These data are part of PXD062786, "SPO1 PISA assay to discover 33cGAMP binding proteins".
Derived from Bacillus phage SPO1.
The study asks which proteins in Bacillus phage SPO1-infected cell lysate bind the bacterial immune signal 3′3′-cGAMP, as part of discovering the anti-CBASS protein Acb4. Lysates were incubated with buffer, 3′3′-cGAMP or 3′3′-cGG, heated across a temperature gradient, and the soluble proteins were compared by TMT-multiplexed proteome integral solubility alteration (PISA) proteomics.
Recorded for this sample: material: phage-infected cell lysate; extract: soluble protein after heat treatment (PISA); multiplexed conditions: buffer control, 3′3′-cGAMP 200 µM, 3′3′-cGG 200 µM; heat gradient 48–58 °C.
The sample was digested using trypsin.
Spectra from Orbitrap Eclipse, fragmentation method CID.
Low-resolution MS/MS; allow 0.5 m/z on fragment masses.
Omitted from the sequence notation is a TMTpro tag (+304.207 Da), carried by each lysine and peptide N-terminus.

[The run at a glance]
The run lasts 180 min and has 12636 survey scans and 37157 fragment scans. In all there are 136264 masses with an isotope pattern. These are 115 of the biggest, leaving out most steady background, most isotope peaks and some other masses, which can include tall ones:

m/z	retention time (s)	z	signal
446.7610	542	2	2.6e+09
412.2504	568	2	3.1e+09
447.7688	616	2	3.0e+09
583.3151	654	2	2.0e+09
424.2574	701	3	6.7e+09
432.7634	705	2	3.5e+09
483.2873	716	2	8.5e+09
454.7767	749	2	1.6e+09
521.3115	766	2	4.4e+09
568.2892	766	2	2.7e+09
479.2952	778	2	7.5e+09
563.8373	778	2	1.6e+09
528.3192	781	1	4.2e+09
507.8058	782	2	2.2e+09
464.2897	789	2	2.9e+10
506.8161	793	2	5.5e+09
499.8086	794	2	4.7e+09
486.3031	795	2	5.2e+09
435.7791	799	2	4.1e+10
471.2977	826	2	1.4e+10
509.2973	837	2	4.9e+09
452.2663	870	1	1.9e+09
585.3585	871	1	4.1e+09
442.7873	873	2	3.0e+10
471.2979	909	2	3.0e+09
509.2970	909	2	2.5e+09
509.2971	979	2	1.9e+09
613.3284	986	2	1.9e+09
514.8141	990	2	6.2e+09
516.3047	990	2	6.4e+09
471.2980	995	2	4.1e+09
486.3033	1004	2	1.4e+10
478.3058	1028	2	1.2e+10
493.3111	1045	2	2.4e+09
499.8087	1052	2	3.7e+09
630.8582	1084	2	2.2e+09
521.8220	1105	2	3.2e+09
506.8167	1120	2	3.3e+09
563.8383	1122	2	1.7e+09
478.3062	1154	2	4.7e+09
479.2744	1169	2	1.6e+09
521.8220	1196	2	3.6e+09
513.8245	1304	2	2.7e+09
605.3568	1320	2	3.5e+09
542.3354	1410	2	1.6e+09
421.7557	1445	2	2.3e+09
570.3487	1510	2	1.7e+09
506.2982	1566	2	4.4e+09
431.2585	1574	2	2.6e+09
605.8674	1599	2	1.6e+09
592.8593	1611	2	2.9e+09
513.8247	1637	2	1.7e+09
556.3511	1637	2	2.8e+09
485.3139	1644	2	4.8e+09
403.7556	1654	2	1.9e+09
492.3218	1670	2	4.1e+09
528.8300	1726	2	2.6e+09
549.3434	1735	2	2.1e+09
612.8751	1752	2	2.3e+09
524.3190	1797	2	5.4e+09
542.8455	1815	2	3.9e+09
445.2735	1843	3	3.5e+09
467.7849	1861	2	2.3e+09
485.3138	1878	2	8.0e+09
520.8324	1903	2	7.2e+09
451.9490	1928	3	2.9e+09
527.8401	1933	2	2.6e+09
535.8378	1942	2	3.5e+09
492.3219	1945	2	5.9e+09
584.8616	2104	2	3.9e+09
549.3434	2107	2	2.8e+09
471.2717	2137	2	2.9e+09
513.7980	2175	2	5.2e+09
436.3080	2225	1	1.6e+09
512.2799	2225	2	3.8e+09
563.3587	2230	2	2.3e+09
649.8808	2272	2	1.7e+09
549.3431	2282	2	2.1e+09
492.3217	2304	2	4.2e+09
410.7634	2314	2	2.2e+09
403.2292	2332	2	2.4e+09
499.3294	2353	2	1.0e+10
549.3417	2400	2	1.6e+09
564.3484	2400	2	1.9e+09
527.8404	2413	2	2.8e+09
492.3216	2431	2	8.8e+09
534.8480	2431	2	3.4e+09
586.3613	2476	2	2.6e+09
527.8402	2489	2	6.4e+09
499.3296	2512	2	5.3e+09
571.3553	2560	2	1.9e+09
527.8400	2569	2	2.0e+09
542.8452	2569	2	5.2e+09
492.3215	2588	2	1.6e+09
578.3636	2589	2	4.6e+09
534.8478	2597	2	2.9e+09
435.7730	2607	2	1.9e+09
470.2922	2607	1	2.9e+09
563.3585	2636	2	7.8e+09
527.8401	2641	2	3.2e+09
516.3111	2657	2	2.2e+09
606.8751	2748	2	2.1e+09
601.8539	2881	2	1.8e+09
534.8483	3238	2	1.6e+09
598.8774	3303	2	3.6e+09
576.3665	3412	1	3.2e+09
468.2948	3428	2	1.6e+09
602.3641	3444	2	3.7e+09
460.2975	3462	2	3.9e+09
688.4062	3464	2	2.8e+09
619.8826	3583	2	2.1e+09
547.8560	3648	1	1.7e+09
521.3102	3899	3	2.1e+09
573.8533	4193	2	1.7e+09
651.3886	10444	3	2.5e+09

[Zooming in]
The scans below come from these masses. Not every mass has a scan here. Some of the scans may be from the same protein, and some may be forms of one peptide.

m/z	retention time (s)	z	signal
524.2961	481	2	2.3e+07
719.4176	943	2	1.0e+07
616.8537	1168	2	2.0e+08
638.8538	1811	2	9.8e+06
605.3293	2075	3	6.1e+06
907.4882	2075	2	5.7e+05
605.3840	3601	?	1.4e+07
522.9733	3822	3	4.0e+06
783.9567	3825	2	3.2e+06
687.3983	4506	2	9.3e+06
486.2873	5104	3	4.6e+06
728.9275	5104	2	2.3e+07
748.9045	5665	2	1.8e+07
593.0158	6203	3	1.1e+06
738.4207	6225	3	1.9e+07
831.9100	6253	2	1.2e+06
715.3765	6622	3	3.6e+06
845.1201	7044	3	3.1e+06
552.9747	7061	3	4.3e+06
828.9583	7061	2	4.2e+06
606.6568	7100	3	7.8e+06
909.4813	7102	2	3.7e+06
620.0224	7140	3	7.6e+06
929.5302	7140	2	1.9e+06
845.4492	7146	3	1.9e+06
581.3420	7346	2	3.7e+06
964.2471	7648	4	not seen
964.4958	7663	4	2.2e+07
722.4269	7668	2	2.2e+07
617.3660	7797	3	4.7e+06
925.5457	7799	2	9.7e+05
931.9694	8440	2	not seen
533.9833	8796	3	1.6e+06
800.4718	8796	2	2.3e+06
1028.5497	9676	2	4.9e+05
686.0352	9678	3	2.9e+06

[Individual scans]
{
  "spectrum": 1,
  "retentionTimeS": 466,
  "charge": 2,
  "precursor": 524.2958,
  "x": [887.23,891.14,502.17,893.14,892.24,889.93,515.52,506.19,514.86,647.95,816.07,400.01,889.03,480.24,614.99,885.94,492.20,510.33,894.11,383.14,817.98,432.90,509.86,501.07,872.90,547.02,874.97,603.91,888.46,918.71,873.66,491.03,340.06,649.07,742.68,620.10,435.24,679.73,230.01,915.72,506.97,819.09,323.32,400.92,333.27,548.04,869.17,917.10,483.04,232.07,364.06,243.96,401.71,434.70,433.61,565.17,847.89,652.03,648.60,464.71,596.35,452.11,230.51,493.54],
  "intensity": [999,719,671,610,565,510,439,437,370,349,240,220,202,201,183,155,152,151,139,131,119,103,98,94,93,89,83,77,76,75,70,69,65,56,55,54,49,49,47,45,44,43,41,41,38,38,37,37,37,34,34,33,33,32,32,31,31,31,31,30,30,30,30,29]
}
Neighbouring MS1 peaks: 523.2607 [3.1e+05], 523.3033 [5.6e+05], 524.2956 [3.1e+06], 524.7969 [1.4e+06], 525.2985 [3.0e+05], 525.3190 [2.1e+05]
Proposed peptide: QNTPAGR
Posterior probability: 0.45
Runners-up: -
Peaks accounted for: 400.01 -> y(4); 400.92 -> y(4) M+1; 432.90 -> b(1); 483.04 -> y(5)-18; 501.07 -> y(5); 514.86 -> p-18^2+; 547.02 -> b(2); 548.04 -> b(2) M+1; 614.99 -> y(6); 620.10 -> a(3); 647.95 -> b(3); 816.07 -> b(5)

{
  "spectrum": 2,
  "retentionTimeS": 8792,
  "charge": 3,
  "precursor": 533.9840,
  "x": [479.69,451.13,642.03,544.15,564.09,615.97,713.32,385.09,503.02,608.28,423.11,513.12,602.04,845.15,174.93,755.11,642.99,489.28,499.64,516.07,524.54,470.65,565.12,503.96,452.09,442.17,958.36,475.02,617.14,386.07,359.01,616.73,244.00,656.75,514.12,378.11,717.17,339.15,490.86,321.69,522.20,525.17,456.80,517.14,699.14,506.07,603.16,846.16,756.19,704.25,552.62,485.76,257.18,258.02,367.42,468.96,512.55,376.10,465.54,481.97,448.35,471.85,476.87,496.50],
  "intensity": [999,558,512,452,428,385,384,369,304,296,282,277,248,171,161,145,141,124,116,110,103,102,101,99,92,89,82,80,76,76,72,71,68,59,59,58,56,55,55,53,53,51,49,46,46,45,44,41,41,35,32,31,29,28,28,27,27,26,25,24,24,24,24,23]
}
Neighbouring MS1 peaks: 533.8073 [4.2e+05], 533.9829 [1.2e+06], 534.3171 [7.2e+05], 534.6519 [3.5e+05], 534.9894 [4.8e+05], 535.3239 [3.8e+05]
Proposed peptide: ALIDQLEQPIR
Posterior probability: 0.99
Runners-up: -
Peaks accounted for: 174.93 -> y(1); 321.69 -> y(5)^2+; 376.10 -> b(1); 378.11 -> y(6)^2+; 385.09 -> y(3); 386.07 -> y(3) M+1; 423.11 -> b(5)^2+; 442.17 -> y(7)^2+; 470.65 -> b(6)-18^2+; 479.69 -> b(6)^2+; 489.28 -> b(2); 499.64 -> y(8)^2+; 513.12 -> y(4); 514.12 -> y(4) M+1; 544.15 -> b(7)^2+; 602.04 -> b(3); 603.16 -> b(3) M+1; 608.28 -> b(8)^2+; 642.03 -> y(5); 642.99 -> y(5) M+1; 656.75 -> b(9)^2+; 699.14 -> b(4)-18; 713.32 -> b(10)^2+; 717.17 -> b(4); 755.11 -> y(6); 756.19 -> y(6) M+1; 845.15 -> b(5); 846.16 -> b(5) M+1; 958.36 -> b(6)

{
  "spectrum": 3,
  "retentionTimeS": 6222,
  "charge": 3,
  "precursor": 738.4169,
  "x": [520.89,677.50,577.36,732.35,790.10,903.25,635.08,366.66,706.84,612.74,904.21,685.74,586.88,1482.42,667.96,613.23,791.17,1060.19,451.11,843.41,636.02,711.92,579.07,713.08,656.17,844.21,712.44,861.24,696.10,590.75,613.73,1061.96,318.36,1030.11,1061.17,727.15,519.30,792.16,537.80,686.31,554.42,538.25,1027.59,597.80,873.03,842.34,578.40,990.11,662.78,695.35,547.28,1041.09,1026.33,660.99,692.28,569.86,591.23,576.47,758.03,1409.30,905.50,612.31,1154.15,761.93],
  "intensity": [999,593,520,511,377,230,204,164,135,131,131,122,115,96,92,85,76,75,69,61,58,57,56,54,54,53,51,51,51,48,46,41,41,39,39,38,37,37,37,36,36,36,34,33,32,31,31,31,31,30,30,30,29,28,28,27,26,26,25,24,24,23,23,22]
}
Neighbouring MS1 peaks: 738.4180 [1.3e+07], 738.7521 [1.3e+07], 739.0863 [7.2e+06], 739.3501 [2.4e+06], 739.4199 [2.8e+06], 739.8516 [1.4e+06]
Proposed peptide: EINEIHIAEQPPSK
Posterior probability: 0.99
Runners-up: -
Peaks accounted for: 366.66 -> y(4)^2+; 451.11 -> y(1); 520.89 -> b(6)^2+; 538.25 -> y(2); 547.28 -> b(2); 577.36 -> b(7)^2+; 586.88 -> y(8)^2+; 612.74 -> b(8)^2+; 635.08 -> y(3); 636.02 -> y(3) M+1; 660.99 -> b(3); 667.96 -> b(9)-18^2+; 677.50 -> b(9)^2+; 712.44 -> y(10)^2+; 790.10 -> b(4) or b(11)^2+; 842.34 -> y(5)-18; 903.25 -> b(5); 904.21 -> b(5) M+1

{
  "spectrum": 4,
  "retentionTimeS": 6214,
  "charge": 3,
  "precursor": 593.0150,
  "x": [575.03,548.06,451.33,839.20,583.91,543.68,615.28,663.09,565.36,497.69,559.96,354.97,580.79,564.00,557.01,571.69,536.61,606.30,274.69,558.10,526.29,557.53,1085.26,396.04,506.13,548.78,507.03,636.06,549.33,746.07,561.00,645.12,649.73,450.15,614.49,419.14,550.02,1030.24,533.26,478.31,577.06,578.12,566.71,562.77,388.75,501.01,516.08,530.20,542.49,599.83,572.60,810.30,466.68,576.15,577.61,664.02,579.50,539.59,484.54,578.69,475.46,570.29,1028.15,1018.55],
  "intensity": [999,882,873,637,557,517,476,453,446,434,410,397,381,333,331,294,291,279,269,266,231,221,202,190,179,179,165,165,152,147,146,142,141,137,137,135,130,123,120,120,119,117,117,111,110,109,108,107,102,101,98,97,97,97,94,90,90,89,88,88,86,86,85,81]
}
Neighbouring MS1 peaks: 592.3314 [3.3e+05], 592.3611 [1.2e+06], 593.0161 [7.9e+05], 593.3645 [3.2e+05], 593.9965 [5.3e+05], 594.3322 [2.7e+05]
Proposed peptide: no confident match

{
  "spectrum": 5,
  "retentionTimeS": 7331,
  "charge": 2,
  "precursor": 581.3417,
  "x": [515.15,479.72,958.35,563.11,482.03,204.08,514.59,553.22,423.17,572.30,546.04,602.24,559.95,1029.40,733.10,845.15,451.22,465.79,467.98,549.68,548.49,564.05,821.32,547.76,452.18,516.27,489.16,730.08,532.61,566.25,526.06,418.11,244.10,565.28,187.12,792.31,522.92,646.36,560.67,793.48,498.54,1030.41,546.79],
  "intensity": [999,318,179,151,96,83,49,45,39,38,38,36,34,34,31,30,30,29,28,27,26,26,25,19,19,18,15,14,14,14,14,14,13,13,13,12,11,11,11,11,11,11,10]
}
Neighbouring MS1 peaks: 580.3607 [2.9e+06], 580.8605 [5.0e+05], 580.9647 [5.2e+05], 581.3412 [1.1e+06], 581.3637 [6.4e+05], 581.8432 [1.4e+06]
Proposed peptide: ALIQDIAN
Posterior probability: 0.85
Runners-up: -
Peaks accounted for: 204.08 -> y(2); 559.95 -> y(5); 572.30 -> p-18^2+; 602.24 -> b(3); 845.15 -> b(5); 958.35 -> b(6); 1029.40 -> b(7); 1030.41 -> b(7) M+1

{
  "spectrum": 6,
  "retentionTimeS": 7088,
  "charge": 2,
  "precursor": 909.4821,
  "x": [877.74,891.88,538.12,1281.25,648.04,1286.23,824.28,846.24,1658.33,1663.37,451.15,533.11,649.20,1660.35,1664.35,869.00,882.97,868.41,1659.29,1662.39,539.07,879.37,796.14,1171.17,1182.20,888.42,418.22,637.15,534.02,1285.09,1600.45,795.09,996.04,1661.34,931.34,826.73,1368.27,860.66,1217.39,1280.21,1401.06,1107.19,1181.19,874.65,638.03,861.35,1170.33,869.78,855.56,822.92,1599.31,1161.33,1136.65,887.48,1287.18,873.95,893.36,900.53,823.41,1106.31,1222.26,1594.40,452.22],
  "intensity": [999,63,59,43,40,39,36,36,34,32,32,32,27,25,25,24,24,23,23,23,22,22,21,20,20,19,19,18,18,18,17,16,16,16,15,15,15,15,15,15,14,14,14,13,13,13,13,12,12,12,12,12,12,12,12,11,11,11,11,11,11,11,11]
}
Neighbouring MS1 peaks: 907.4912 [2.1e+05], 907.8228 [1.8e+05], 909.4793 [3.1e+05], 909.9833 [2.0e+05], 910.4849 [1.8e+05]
Proposed peptide: LDDM(ox)AEWVSK
Posterior probability: 0.90
Runners-up: -
Peaks accounted for: 451.15 -> y(1); 452.22 -> y(1) M+1; 533.11 -> b(2); 538.12 -> y(2); 539.07 -> y(2) M+1; 648.04 -> b(3)

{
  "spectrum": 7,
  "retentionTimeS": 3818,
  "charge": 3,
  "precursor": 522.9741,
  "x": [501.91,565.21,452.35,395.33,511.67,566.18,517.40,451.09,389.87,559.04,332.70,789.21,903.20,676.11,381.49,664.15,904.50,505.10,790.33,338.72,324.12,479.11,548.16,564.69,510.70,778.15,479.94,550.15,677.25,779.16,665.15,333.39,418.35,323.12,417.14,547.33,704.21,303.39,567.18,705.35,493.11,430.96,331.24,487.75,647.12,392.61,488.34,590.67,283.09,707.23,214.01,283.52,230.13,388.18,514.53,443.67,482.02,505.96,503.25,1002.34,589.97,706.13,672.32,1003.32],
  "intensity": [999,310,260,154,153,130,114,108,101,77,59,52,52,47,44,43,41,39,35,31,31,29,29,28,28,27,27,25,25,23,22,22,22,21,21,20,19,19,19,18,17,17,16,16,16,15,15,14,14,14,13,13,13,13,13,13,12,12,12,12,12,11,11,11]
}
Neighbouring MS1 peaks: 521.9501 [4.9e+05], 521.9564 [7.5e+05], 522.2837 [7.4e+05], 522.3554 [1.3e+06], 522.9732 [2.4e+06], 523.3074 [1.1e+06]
Proposed peptide: QNELNVNK
Posterior probability: 0.99
Runners-up: -
Peaks accounted for: 332.70 -> y(3)^2+; 389.87 -> y(4)^2+; 395.33 -> b(4)^2+; 451.09 -> y(1); 452.35 -> b(5)^2+; 501.91 -> b(6)^2+; 510.70 -> y(6)^2+; 548.16 -> y(2)-17; 565.21 -> y(2); 566.18 -> y(2) M+1; 664.15 -> y(3); 665.15 -> y(3) M+1; 676.11 -> b(3); 677.25 -> b(3) M+1; 778.15 -> y(4); 789.21 -> b(4); 790.33 -> b(4) M+1; 903.20 -> b(5)

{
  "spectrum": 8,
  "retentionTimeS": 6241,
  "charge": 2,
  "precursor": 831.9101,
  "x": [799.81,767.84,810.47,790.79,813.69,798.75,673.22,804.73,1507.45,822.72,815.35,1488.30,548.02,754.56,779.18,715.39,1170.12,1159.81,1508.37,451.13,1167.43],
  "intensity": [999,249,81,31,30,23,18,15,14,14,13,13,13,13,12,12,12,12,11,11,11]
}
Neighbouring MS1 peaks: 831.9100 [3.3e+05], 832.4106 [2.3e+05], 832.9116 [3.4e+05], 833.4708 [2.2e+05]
Proposed peptide: GGEAIM(ox)M(ox)LSFDR
Posterior probability: 0.60
Runners-up: -
Peaks accounted for: no ion series assigned

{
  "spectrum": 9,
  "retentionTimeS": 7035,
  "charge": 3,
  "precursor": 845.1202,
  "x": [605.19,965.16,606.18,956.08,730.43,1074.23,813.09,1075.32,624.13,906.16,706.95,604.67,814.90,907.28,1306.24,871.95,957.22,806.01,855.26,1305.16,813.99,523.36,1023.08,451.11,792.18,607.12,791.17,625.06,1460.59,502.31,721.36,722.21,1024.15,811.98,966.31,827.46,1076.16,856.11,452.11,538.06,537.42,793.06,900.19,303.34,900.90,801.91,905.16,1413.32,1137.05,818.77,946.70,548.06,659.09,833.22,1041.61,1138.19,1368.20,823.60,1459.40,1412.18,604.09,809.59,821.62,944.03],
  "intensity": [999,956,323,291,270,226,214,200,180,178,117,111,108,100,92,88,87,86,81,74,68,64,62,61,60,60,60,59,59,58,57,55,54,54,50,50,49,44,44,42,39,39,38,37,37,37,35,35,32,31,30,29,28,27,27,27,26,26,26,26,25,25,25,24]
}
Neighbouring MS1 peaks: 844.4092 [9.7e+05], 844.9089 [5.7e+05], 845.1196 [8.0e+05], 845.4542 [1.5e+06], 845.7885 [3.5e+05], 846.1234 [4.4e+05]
Proposed peptide: FATPANPAPQLSENGEPGK
Posterior probability: 0.99
Runners-up: -
Peaks accounted for: 451.11 -> y(1); 605.19 -> y(3); 606.18 -> y(3) M+1; 624.13 -> b(3); 625.06 -> b(3) M+1; 706.95 -> b(11)^2+; 730.43 -> y(11)^2+; 791.17 -> y(5); 792.18 -> b(5); 793.06 -> b(5) M+1; 806.01 -> b(13)-18^2+ or y(13)-17^2+; 814.90 -> b(13)^2+; 871.95 -> b(14)^2+; 905.16 -> y(6); 906.16 -> b(6); 907.28 -> b(6) M+1; 965.16 -> b(16)^2+; 1074.23 -> b(8)

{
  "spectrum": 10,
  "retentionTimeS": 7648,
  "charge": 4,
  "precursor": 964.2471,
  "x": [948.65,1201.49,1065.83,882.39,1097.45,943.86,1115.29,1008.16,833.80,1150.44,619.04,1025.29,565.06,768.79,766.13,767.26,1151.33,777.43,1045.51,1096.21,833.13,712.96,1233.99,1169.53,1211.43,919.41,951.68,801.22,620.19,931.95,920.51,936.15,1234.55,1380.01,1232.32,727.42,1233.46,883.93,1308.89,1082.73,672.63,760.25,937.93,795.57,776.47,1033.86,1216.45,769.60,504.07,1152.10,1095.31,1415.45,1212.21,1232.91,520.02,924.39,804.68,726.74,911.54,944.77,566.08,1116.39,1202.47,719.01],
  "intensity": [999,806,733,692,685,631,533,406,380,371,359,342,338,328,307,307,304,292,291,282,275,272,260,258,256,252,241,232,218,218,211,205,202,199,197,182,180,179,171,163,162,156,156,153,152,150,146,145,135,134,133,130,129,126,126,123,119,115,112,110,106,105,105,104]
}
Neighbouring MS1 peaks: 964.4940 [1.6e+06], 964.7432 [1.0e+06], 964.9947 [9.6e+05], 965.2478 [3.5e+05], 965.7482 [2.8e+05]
Proposed peptide: SQVFSTAADNQTAVDIHVLQGERPM(ox)SADNK
Posterior probability: 0.99
Runners-up: -
Peaks accounted for: 520.02 -> b(2); 565.06 -> y(2); 566.08 -> y(2) M+1; 619.04 -> b(3); 766.13 -> b(4); 767.26 -> y(18)^3+; 833.13 -> y(12)^2+; 936.15 -> b(6)-18; 943.86 -> y(23)^3+; 1008.16 -> y(15)^2+; 1025.29 -> b(7); 1045.51 -> b(17)^2+; 1065.83 -> y(16)^2+; 1095.31 -> b(18)^2+; 1096.21 -> b(8); 1115.29 -> y(17)^2+; 1150.44 -> y(18)^2+; 1201.49 -> y(19)^2+; 1211.43 -> b(9); 1308.89 -> b(22)^2+; 1415.45 -> y(23)^2+

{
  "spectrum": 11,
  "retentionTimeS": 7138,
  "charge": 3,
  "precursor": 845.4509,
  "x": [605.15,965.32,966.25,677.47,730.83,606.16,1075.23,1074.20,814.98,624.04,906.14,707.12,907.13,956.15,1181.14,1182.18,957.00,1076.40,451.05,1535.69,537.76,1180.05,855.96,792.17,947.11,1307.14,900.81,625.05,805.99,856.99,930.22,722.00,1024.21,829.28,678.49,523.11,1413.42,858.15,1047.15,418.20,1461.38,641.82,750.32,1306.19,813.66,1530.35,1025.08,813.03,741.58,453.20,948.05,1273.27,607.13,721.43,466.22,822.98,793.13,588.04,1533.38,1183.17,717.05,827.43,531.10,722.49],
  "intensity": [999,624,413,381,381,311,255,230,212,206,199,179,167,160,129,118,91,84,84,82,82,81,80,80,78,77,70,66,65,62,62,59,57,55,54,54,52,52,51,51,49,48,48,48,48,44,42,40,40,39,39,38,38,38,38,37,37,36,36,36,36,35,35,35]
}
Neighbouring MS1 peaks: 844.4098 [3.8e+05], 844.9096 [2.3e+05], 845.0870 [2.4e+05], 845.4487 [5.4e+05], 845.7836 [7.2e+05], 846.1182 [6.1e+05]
Compared with scan 9, this peptide measures about 0.99 Da heavier. The peaks in common include scan 9's b(3), b(5), b(8), b(11)^2+, b(16)^2+, y(1), y(3) and y(11)^2+.
Proposed peptide: FATPANPAPQLSEN(deam)GEPGK
Posterior probability: 0.70
Runners-up: -
Peaks accounted for: 451.05 -> y(1); 523.11 -> b(2); 537.76 -> b(8)^2+; 588.04 -> y(3)-17; 605.15 -> y(3); 606.16 -> y(3) M+1; 624.04 -> b(3); 625.05 -> b(3) M+1; 707.12 -> b(11)^2+; 730.83 -> y(11)^2+; 750.32 -> b(12)^2+; 792.17 -> b(5); 793.13 -> b(5) M+1; 814.98 -> y(13)^2+ or b(13)^2+; 900.81 -> b(15)^2+; 906.14 -> y(6) or b(6); 956.15 -> y(16)^2+ or b(16)-18^2+; 965.32 -> b(16)^2+; 1074.20 -> b(8)

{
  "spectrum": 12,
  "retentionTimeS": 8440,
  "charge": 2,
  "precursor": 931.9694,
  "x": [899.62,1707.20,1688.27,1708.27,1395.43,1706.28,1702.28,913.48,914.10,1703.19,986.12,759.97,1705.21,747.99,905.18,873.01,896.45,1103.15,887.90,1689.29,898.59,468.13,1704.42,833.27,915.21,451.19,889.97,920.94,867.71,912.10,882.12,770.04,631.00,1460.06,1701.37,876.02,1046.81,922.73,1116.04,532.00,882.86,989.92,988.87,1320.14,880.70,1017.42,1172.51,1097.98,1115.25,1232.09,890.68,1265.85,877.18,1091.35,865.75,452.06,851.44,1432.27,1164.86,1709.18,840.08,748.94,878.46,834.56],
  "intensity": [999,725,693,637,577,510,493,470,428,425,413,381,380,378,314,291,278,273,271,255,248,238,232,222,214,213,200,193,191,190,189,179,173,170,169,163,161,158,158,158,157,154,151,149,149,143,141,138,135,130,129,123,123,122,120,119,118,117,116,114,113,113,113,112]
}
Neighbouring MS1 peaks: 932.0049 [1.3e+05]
Proposed peptide: YYELIESEELDR
Posterior probability: 0.99
Runners-up: -
Peaks accounted for: 468.13 -> b(1); 532.00 -> y(4); 631.00 -> b(2); 747.99 -> y(6); 748.94 -> y(6) M+1; 759.97 -> b(3); 873.01 -> b(4); 922.73 -> p-18^2+; 986.12 -> b(5); 1103.15 -> y(9); 1115.25 -> b(6); 1395.43 -> y(11)

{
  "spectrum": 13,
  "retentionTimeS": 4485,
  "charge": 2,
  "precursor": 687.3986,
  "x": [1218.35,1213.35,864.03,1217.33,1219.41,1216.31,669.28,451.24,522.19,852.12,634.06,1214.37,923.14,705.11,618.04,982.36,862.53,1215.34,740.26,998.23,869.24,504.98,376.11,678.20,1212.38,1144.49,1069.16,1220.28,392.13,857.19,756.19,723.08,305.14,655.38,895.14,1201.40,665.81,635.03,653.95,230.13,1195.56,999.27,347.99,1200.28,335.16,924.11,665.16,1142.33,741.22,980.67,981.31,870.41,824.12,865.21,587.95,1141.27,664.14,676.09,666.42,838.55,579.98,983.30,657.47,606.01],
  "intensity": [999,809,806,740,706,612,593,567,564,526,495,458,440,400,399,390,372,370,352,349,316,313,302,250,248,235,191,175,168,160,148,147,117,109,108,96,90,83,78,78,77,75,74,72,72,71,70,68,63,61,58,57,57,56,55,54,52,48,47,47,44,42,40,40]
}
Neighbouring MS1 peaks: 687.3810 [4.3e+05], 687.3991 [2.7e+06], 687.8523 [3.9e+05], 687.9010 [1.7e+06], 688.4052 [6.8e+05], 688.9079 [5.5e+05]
Proposed peptide: AEEAFAK
Posterior probability: 0.99
Runners-up: -
Peaks accounted for: 347.99 -> a(1); 376.11 -> b(1); 451.24 -> y(1); 504.98 -> b(2); 522.19 -> y(2); 606.01 -> a(3); 634.06 -> b(3); 635.03 -> b(3) M+1; 669.28 -> y(3); 678.20 -> p-18^2+; 705.11 -> b(4); 723.08 -> y(4)-17; 740.26 -> y(4); 741.22 -> y(4) M+1; 824.12 -> a(5); 852.12 -> b(5); 869.24 -> y(5); 870.41 -> y(5) M+1; 923.14 -> b(6); 924.11 -> b(6) M+1; 981.31 -> y(6)-17; 998.23 -> y(6); 999.27 -> y(6) M+1

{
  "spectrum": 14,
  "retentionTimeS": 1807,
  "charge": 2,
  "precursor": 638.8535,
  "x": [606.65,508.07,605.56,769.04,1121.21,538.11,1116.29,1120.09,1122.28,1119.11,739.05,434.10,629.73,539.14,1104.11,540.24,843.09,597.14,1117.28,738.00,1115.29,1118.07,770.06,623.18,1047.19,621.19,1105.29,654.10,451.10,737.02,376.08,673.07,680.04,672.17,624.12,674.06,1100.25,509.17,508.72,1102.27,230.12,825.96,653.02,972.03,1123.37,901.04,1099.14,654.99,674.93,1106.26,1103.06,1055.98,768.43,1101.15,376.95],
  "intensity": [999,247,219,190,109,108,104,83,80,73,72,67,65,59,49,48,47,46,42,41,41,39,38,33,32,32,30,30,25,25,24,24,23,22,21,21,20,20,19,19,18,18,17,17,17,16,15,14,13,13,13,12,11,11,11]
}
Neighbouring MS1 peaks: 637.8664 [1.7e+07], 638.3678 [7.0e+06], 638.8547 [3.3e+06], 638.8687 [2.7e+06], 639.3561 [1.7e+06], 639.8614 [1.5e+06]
Proposed peptide: unassigned

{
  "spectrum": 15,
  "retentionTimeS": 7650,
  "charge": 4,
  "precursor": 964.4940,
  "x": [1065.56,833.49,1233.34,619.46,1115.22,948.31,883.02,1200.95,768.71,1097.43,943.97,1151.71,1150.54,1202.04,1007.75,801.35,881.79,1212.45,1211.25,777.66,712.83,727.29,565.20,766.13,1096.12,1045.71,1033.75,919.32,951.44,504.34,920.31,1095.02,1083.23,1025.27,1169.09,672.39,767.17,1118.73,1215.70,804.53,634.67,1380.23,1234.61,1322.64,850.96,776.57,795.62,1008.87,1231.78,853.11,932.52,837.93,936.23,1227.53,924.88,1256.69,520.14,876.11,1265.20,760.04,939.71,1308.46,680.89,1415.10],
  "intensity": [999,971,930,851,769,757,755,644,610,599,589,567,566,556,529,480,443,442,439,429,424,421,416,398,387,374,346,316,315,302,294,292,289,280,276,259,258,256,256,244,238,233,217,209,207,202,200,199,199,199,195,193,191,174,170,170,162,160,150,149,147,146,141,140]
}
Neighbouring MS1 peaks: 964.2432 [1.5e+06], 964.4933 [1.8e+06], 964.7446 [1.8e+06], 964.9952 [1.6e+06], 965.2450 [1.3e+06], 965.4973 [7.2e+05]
Proposed peptide: SQVFSTAADNQTAVDIHVLQGERPM(ox)SADNK picked at isotope +1
Posterior probability: 0.99
Runners-up: -
Peaks accounted for: 520.14 -> b(2); 565.20 -> y(2); 672.39 -> y(15)^3+; 712.83 -> y(10)^2+; 766.13 -> b(4); 776.57 -> y(11)^2+; 853.11 -> b(5); 881.79 -> y(21)^3+; 924.88 -> b(23)^3+; 936.23 -> b(6)-18; 1007.75 -> y(15)^2+; 1025.27 -> b(7); 1045.71 -> b(17)^2+; 1065.56 -> y(16)^2+; 1095.02 -> b(18)^2+; 1115.22 -> y(17)^2+; 1150.54 -> y(18)^2+; 1151.71 -> b(19)^2+; 1200.95 -> y(19)^2+; 1211.25 -> b(9); 1215.70 -> b(20)^2+; 1265.20 -> y(20)^2+; 1308.46 -> b(22)^2+ or b(10)-17; 1415.10 -> y(23)^2+

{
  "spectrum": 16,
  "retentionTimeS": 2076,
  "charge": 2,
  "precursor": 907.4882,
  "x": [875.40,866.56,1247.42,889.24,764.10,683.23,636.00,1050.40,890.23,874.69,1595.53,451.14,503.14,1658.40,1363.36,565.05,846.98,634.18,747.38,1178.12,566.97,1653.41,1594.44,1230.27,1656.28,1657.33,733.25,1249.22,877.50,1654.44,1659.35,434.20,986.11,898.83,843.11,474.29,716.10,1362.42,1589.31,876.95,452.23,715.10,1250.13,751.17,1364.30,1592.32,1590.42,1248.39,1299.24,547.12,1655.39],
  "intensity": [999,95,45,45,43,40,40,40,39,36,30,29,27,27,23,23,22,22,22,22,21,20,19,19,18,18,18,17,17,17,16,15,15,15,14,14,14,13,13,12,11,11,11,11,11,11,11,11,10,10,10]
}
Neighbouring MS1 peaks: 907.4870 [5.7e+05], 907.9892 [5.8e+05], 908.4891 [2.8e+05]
Proposed peptide: M(ox)DQQNIQANK
Posterior probability: 0.90
Runners-up: -
Peaks accounted for: 451.14 -> y(1); 452.23 -> y(1) M+1; 565.05 -> y(2); 566.97 -> b(2); 636.00 -> y(3); 764.10 -> y(4); 1050.40 -> b(6); 1178.12 -> b(7); 1247.42 -> y(8); 1248.39 -> y(8) M+1; 1363.36 -> b(9); 1364.30 -> b(9) M+1

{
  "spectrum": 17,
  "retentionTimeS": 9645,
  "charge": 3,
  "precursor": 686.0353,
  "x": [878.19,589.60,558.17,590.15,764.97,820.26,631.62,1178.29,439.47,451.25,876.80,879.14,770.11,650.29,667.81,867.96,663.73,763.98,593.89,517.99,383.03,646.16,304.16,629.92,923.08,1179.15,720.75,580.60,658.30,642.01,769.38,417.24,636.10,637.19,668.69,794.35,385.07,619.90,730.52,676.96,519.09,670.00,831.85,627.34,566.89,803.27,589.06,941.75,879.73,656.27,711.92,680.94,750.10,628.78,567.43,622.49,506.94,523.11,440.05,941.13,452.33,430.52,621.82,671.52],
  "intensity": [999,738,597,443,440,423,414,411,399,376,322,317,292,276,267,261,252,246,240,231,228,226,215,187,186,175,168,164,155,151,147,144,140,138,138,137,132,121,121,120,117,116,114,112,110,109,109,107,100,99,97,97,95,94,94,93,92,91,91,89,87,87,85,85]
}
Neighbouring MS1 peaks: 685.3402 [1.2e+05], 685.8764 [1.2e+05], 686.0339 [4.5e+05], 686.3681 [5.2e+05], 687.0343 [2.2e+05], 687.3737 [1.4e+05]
Proposed peptide: M(ox)ALELPSAEIYTIER
Posterior probability: 0.99
Runners-up: -
Peaks accounted for: 517.99 -> y(4); 523.11 -> b(2); 558.17 -> b(8)-18^2+; 567.43 -> b(8)^2+; 589.60 -> y(10)^2+; 631.62 -> b(9)^2+; 636.10 -> b(3); 646.16 -> y(11)^2+; 680.94 -> y(5); 764.97 -> b(4); 794.35 -> y(6) or y(14)-17^2+; 820.26 -> b(12)^2+; 876.80 -> b(13)^2+; 878.19 -> b(5); 879.14 -> b(5) M+1; 923.08 -> y(7); 941.13 -> b(14)^2+; 1178.29 -> y(10); 1179.15 -> y(10) M+1

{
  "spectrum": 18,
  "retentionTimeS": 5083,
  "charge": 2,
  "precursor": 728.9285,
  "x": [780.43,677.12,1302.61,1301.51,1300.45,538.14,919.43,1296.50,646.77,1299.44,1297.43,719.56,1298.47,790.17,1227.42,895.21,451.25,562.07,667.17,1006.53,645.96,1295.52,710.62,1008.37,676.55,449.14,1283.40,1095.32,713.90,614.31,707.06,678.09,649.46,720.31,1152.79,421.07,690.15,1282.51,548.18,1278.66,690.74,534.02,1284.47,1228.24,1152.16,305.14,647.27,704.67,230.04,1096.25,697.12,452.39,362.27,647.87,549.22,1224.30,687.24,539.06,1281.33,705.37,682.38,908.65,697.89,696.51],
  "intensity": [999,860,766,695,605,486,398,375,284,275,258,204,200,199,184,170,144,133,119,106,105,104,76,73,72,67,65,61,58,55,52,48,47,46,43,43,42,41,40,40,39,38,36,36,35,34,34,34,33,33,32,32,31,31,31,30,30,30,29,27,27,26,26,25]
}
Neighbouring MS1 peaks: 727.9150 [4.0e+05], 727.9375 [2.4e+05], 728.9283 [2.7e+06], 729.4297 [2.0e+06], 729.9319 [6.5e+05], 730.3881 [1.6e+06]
Proposed peptide: GSLDLESK
Posterior probability: 0.99
Runners-up: -
Peaks accounted for: 421.07 -> a(2); 449.14 -> b(2); 451.25 -> y(1); 452.39 -> y(1) M+1; 534.02 -> a(3); 538.14 -> y(2); 539.06 -> y(2) M+1; 548.18 -> y(7)^2+; 562.07 -> b(3); 667.17 -> y(3); 677.12 -> b(4); 678.09 -> b(4) M+1; 719.56 -> p-18^2+; 780.43 -> y(4); 790.17 -> b(5); 895.21 -> y(5); 919.43 -> b(6); 1006.53 -> b(7); 1008.37 -> y(6); 1095.32 -> y(7); 1096.25 -> y(7) M+1

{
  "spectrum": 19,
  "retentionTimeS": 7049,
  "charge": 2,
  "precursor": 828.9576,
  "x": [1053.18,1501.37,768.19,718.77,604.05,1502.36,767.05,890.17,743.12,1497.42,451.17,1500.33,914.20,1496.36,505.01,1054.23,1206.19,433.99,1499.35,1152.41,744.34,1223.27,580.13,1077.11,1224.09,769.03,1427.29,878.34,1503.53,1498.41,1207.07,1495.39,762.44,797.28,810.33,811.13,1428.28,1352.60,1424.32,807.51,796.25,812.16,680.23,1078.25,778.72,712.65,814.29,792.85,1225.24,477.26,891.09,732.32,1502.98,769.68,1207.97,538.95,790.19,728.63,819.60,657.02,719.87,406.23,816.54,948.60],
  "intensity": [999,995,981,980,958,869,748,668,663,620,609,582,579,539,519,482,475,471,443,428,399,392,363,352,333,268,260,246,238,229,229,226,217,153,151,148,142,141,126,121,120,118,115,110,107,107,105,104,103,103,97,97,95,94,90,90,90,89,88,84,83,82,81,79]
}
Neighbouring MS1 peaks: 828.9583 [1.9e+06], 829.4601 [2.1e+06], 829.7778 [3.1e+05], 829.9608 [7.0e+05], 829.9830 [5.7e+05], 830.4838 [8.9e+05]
Proposed peptide: EAVYFYEK
Posterior probability: 0.99
Runners-up: -
Peaks accounted for: 433.99 -> b(1); 451.17 -> y(1); 505.01 -> b(2); 580.13 -> y(2); 604.05 -> b(3); 743.12 -> y(3); 767.05 -> b(4); 819.60 -> p-18^2+; 890.17 -> y(4); 891.09 -> y(4) M+1; 914.20 -> b(5); 1053.18 -> y(5); 1054.23 -> y(5) M+1; 1077.11 -> b(6); 1078.25 -> b(6) M+1; 1152.41 -> y(6); 1206.19 -> b(7); 1207.07 -> b(7) M+1; 1223.27 -> y(7); 1224.09 -> y(7) M+1

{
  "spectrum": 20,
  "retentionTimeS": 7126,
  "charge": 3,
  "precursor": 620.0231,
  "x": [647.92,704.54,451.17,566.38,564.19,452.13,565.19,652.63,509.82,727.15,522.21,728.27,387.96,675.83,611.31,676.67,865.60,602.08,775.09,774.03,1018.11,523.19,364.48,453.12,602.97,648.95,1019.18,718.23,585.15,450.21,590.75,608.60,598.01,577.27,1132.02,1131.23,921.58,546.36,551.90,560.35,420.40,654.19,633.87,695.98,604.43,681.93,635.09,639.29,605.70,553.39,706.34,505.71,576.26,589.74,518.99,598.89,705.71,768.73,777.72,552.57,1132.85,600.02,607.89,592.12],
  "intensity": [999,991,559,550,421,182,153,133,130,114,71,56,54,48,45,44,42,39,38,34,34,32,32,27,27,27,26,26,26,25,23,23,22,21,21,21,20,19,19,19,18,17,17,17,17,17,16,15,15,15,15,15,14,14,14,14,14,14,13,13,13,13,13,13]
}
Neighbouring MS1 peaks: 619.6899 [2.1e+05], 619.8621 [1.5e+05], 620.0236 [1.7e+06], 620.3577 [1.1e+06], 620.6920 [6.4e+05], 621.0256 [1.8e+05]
Proposed peptide: QGANVEDLYIK
Posterior probability: 0.99
Runners-up: -
Peaks accounted for: 451.17 -> y(1); 509.82 -> b(7)^2+; 564.19 -> y(2); 565.19 -> y(2) M+1; 566.38 -> b(8)^2+; 647.92 -> b(9)^2+; 704.54 -> b(10)^2+; 727.15 -> y(3); 728.27 -> y(3) M+1; 774.03 -> b(5); 1018.11 -> b(7); 1019.18 -> b(7) M+1; 1131.23 -> b(8)

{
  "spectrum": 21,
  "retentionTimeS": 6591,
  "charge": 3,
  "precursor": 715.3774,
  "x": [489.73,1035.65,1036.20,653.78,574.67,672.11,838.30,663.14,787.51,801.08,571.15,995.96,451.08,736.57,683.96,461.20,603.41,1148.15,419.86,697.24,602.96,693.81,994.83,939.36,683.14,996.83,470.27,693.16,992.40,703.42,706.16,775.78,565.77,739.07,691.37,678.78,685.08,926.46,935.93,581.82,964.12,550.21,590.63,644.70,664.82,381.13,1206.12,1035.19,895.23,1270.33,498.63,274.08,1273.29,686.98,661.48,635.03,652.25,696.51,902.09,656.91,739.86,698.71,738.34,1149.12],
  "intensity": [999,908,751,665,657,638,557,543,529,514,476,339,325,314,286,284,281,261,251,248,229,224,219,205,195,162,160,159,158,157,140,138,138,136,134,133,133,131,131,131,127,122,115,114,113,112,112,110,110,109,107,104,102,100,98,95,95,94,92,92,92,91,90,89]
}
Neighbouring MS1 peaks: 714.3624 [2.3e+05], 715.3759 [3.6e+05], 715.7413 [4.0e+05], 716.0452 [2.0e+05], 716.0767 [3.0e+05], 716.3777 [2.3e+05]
Proposed peptide: VYTAVTGPSYETPAEVR
Posterior probability: 0.99
Runners-up: -
Peaks accounted for: 274.08 -> y(2); 565.77 -> y(10)-18^2+; 571.15 -> y(5); 574.67 -> y(10)^2+; 581.82 -> b(9)-18^2+; 590.63 -> b(9)^2+; 603.41 -> y(11)^2+; 653.78 -> y(12)^2+; 663.14 -> b(10)-18^2+; 672.11 -> y(6) or b(10)^2+; 703.42 -> y(13)^2+; 736.57 -> b(11)^2+; 787.51 -> b(12)^2+; 801.08 -> y(7); 838.30 -> b(5); 935.93 -> b(15)^2+; 939.36 -> b(6)

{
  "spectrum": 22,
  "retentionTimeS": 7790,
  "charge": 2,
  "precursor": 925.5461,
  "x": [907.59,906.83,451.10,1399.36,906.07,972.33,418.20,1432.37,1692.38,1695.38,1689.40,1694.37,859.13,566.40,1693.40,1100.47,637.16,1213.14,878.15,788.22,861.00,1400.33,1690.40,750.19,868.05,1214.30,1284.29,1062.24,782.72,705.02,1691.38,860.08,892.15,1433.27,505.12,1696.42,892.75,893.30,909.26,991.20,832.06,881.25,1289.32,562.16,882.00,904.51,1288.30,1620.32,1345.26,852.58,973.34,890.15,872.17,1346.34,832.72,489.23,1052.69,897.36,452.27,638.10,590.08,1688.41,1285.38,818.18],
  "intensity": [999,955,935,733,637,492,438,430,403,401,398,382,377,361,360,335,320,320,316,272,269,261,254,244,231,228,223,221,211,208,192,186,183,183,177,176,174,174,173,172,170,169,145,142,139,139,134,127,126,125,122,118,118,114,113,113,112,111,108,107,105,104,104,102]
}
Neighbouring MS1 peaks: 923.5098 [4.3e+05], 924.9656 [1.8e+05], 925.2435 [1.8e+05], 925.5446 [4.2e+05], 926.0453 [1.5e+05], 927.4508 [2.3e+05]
Proposed peptide: LSGPEAIQIADK
Posterior probability: 0.99
Runners-up: -
Peaks accounted for: 418.20 -> b(1); 451.10 -> y(1); 452.27 -> y(1) M+1; 505.12 -> b(2); 562.16 -> b(3); 566.40 -> y(2); 637.16 -> y(3); 638.10 -> y(3) M+1; 750.19 -> y(4); 788.22 -> b(5); 859.13 -> b(6); 860.08 -> b(6) M+1; 878.15 -> y(5); 972.33 -> b(7); 973.34 -> b(7) M+1; 991.20 -> y(6); 1062.24 -> y(7); 1100.47 -> b(8); 1288.30 -> y(9); 1399.36 -> b(11); 1400.33 -> b(11) M+1; 1432.37 -> y(11); 1433.27 -> y(11) M+1

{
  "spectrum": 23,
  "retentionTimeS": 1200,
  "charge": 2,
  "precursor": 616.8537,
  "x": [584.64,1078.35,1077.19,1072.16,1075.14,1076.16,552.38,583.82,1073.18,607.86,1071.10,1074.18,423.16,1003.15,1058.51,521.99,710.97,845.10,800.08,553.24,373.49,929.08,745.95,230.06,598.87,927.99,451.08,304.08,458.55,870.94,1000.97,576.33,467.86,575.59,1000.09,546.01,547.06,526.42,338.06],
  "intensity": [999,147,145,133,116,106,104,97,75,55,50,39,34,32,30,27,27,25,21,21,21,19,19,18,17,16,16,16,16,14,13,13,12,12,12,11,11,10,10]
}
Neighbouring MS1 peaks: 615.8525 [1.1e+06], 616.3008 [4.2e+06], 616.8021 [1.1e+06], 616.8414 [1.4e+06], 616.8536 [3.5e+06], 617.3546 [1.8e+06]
Proposed peptide: GANQAVAAAR
Posterior probability: 0.90
Runners-up: -
Peaks accounted for: 800.08 -> y(8); 845.10 -> b(6); 1058.51 -> b(9)

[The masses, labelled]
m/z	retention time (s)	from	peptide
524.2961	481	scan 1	QNTPAGR (only a guess)
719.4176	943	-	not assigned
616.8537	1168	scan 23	GANQAVAAAR
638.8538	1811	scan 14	not assigned
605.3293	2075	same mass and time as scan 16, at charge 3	M(ox)DQQNIQANK
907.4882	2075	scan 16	M(ox)DQQNIQANK
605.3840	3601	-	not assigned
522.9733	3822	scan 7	QNELNVNK
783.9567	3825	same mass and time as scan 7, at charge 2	QNELNVNK
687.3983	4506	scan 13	AEEAFAK
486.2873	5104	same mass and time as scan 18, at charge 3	GSLDLESK
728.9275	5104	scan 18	GSLDLESK
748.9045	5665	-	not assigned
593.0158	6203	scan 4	not assigned
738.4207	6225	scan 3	EINEIHIAEQPPSK
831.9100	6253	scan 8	GGEAIM(ox)M(ox)LSFDR (uncertain)
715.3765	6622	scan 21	VYTAVTGPSYETPAEVR
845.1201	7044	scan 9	FATPANPAPQLSENGEPGK
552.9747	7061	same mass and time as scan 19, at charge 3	EAVYFYEK
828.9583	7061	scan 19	EAVYFYEK
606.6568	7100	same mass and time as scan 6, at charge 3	LDDM(ox)AEWVSK
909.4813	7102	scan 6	LDDM(ox)AEWVSK
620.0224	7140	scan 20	QGANVEDLYIK
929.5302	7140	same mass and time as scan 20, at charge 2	QGANVEDLYIK
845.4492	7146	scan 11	FATPANPAPQLSEN(deam)GEPGK (uncertain)
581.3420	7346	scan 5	ALIQDIAN
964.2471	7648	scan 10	SQVFSTAADNQTAVDIHVLQGERPM(ox)SADNK
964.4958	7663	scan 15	SQVFSTAADNQTAVDIHVLQGERPM(ox)SADNK picked at isotope +1
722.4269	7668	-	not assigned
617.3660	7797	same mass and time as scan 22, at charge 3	LSGPEAIQIADK
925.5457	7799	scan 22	LSGPEAIQIADK
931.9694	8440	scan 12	YYELIESEELDR
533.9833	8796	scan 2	ALIDQLEQPIR
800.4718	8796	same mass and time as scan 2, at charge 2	ALIDQLEQPIR
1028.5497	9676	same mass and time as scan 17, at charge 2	M(ox)ALELPSAEIYTIER
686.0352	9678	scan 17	M(ox)ALELPSAEIYTIER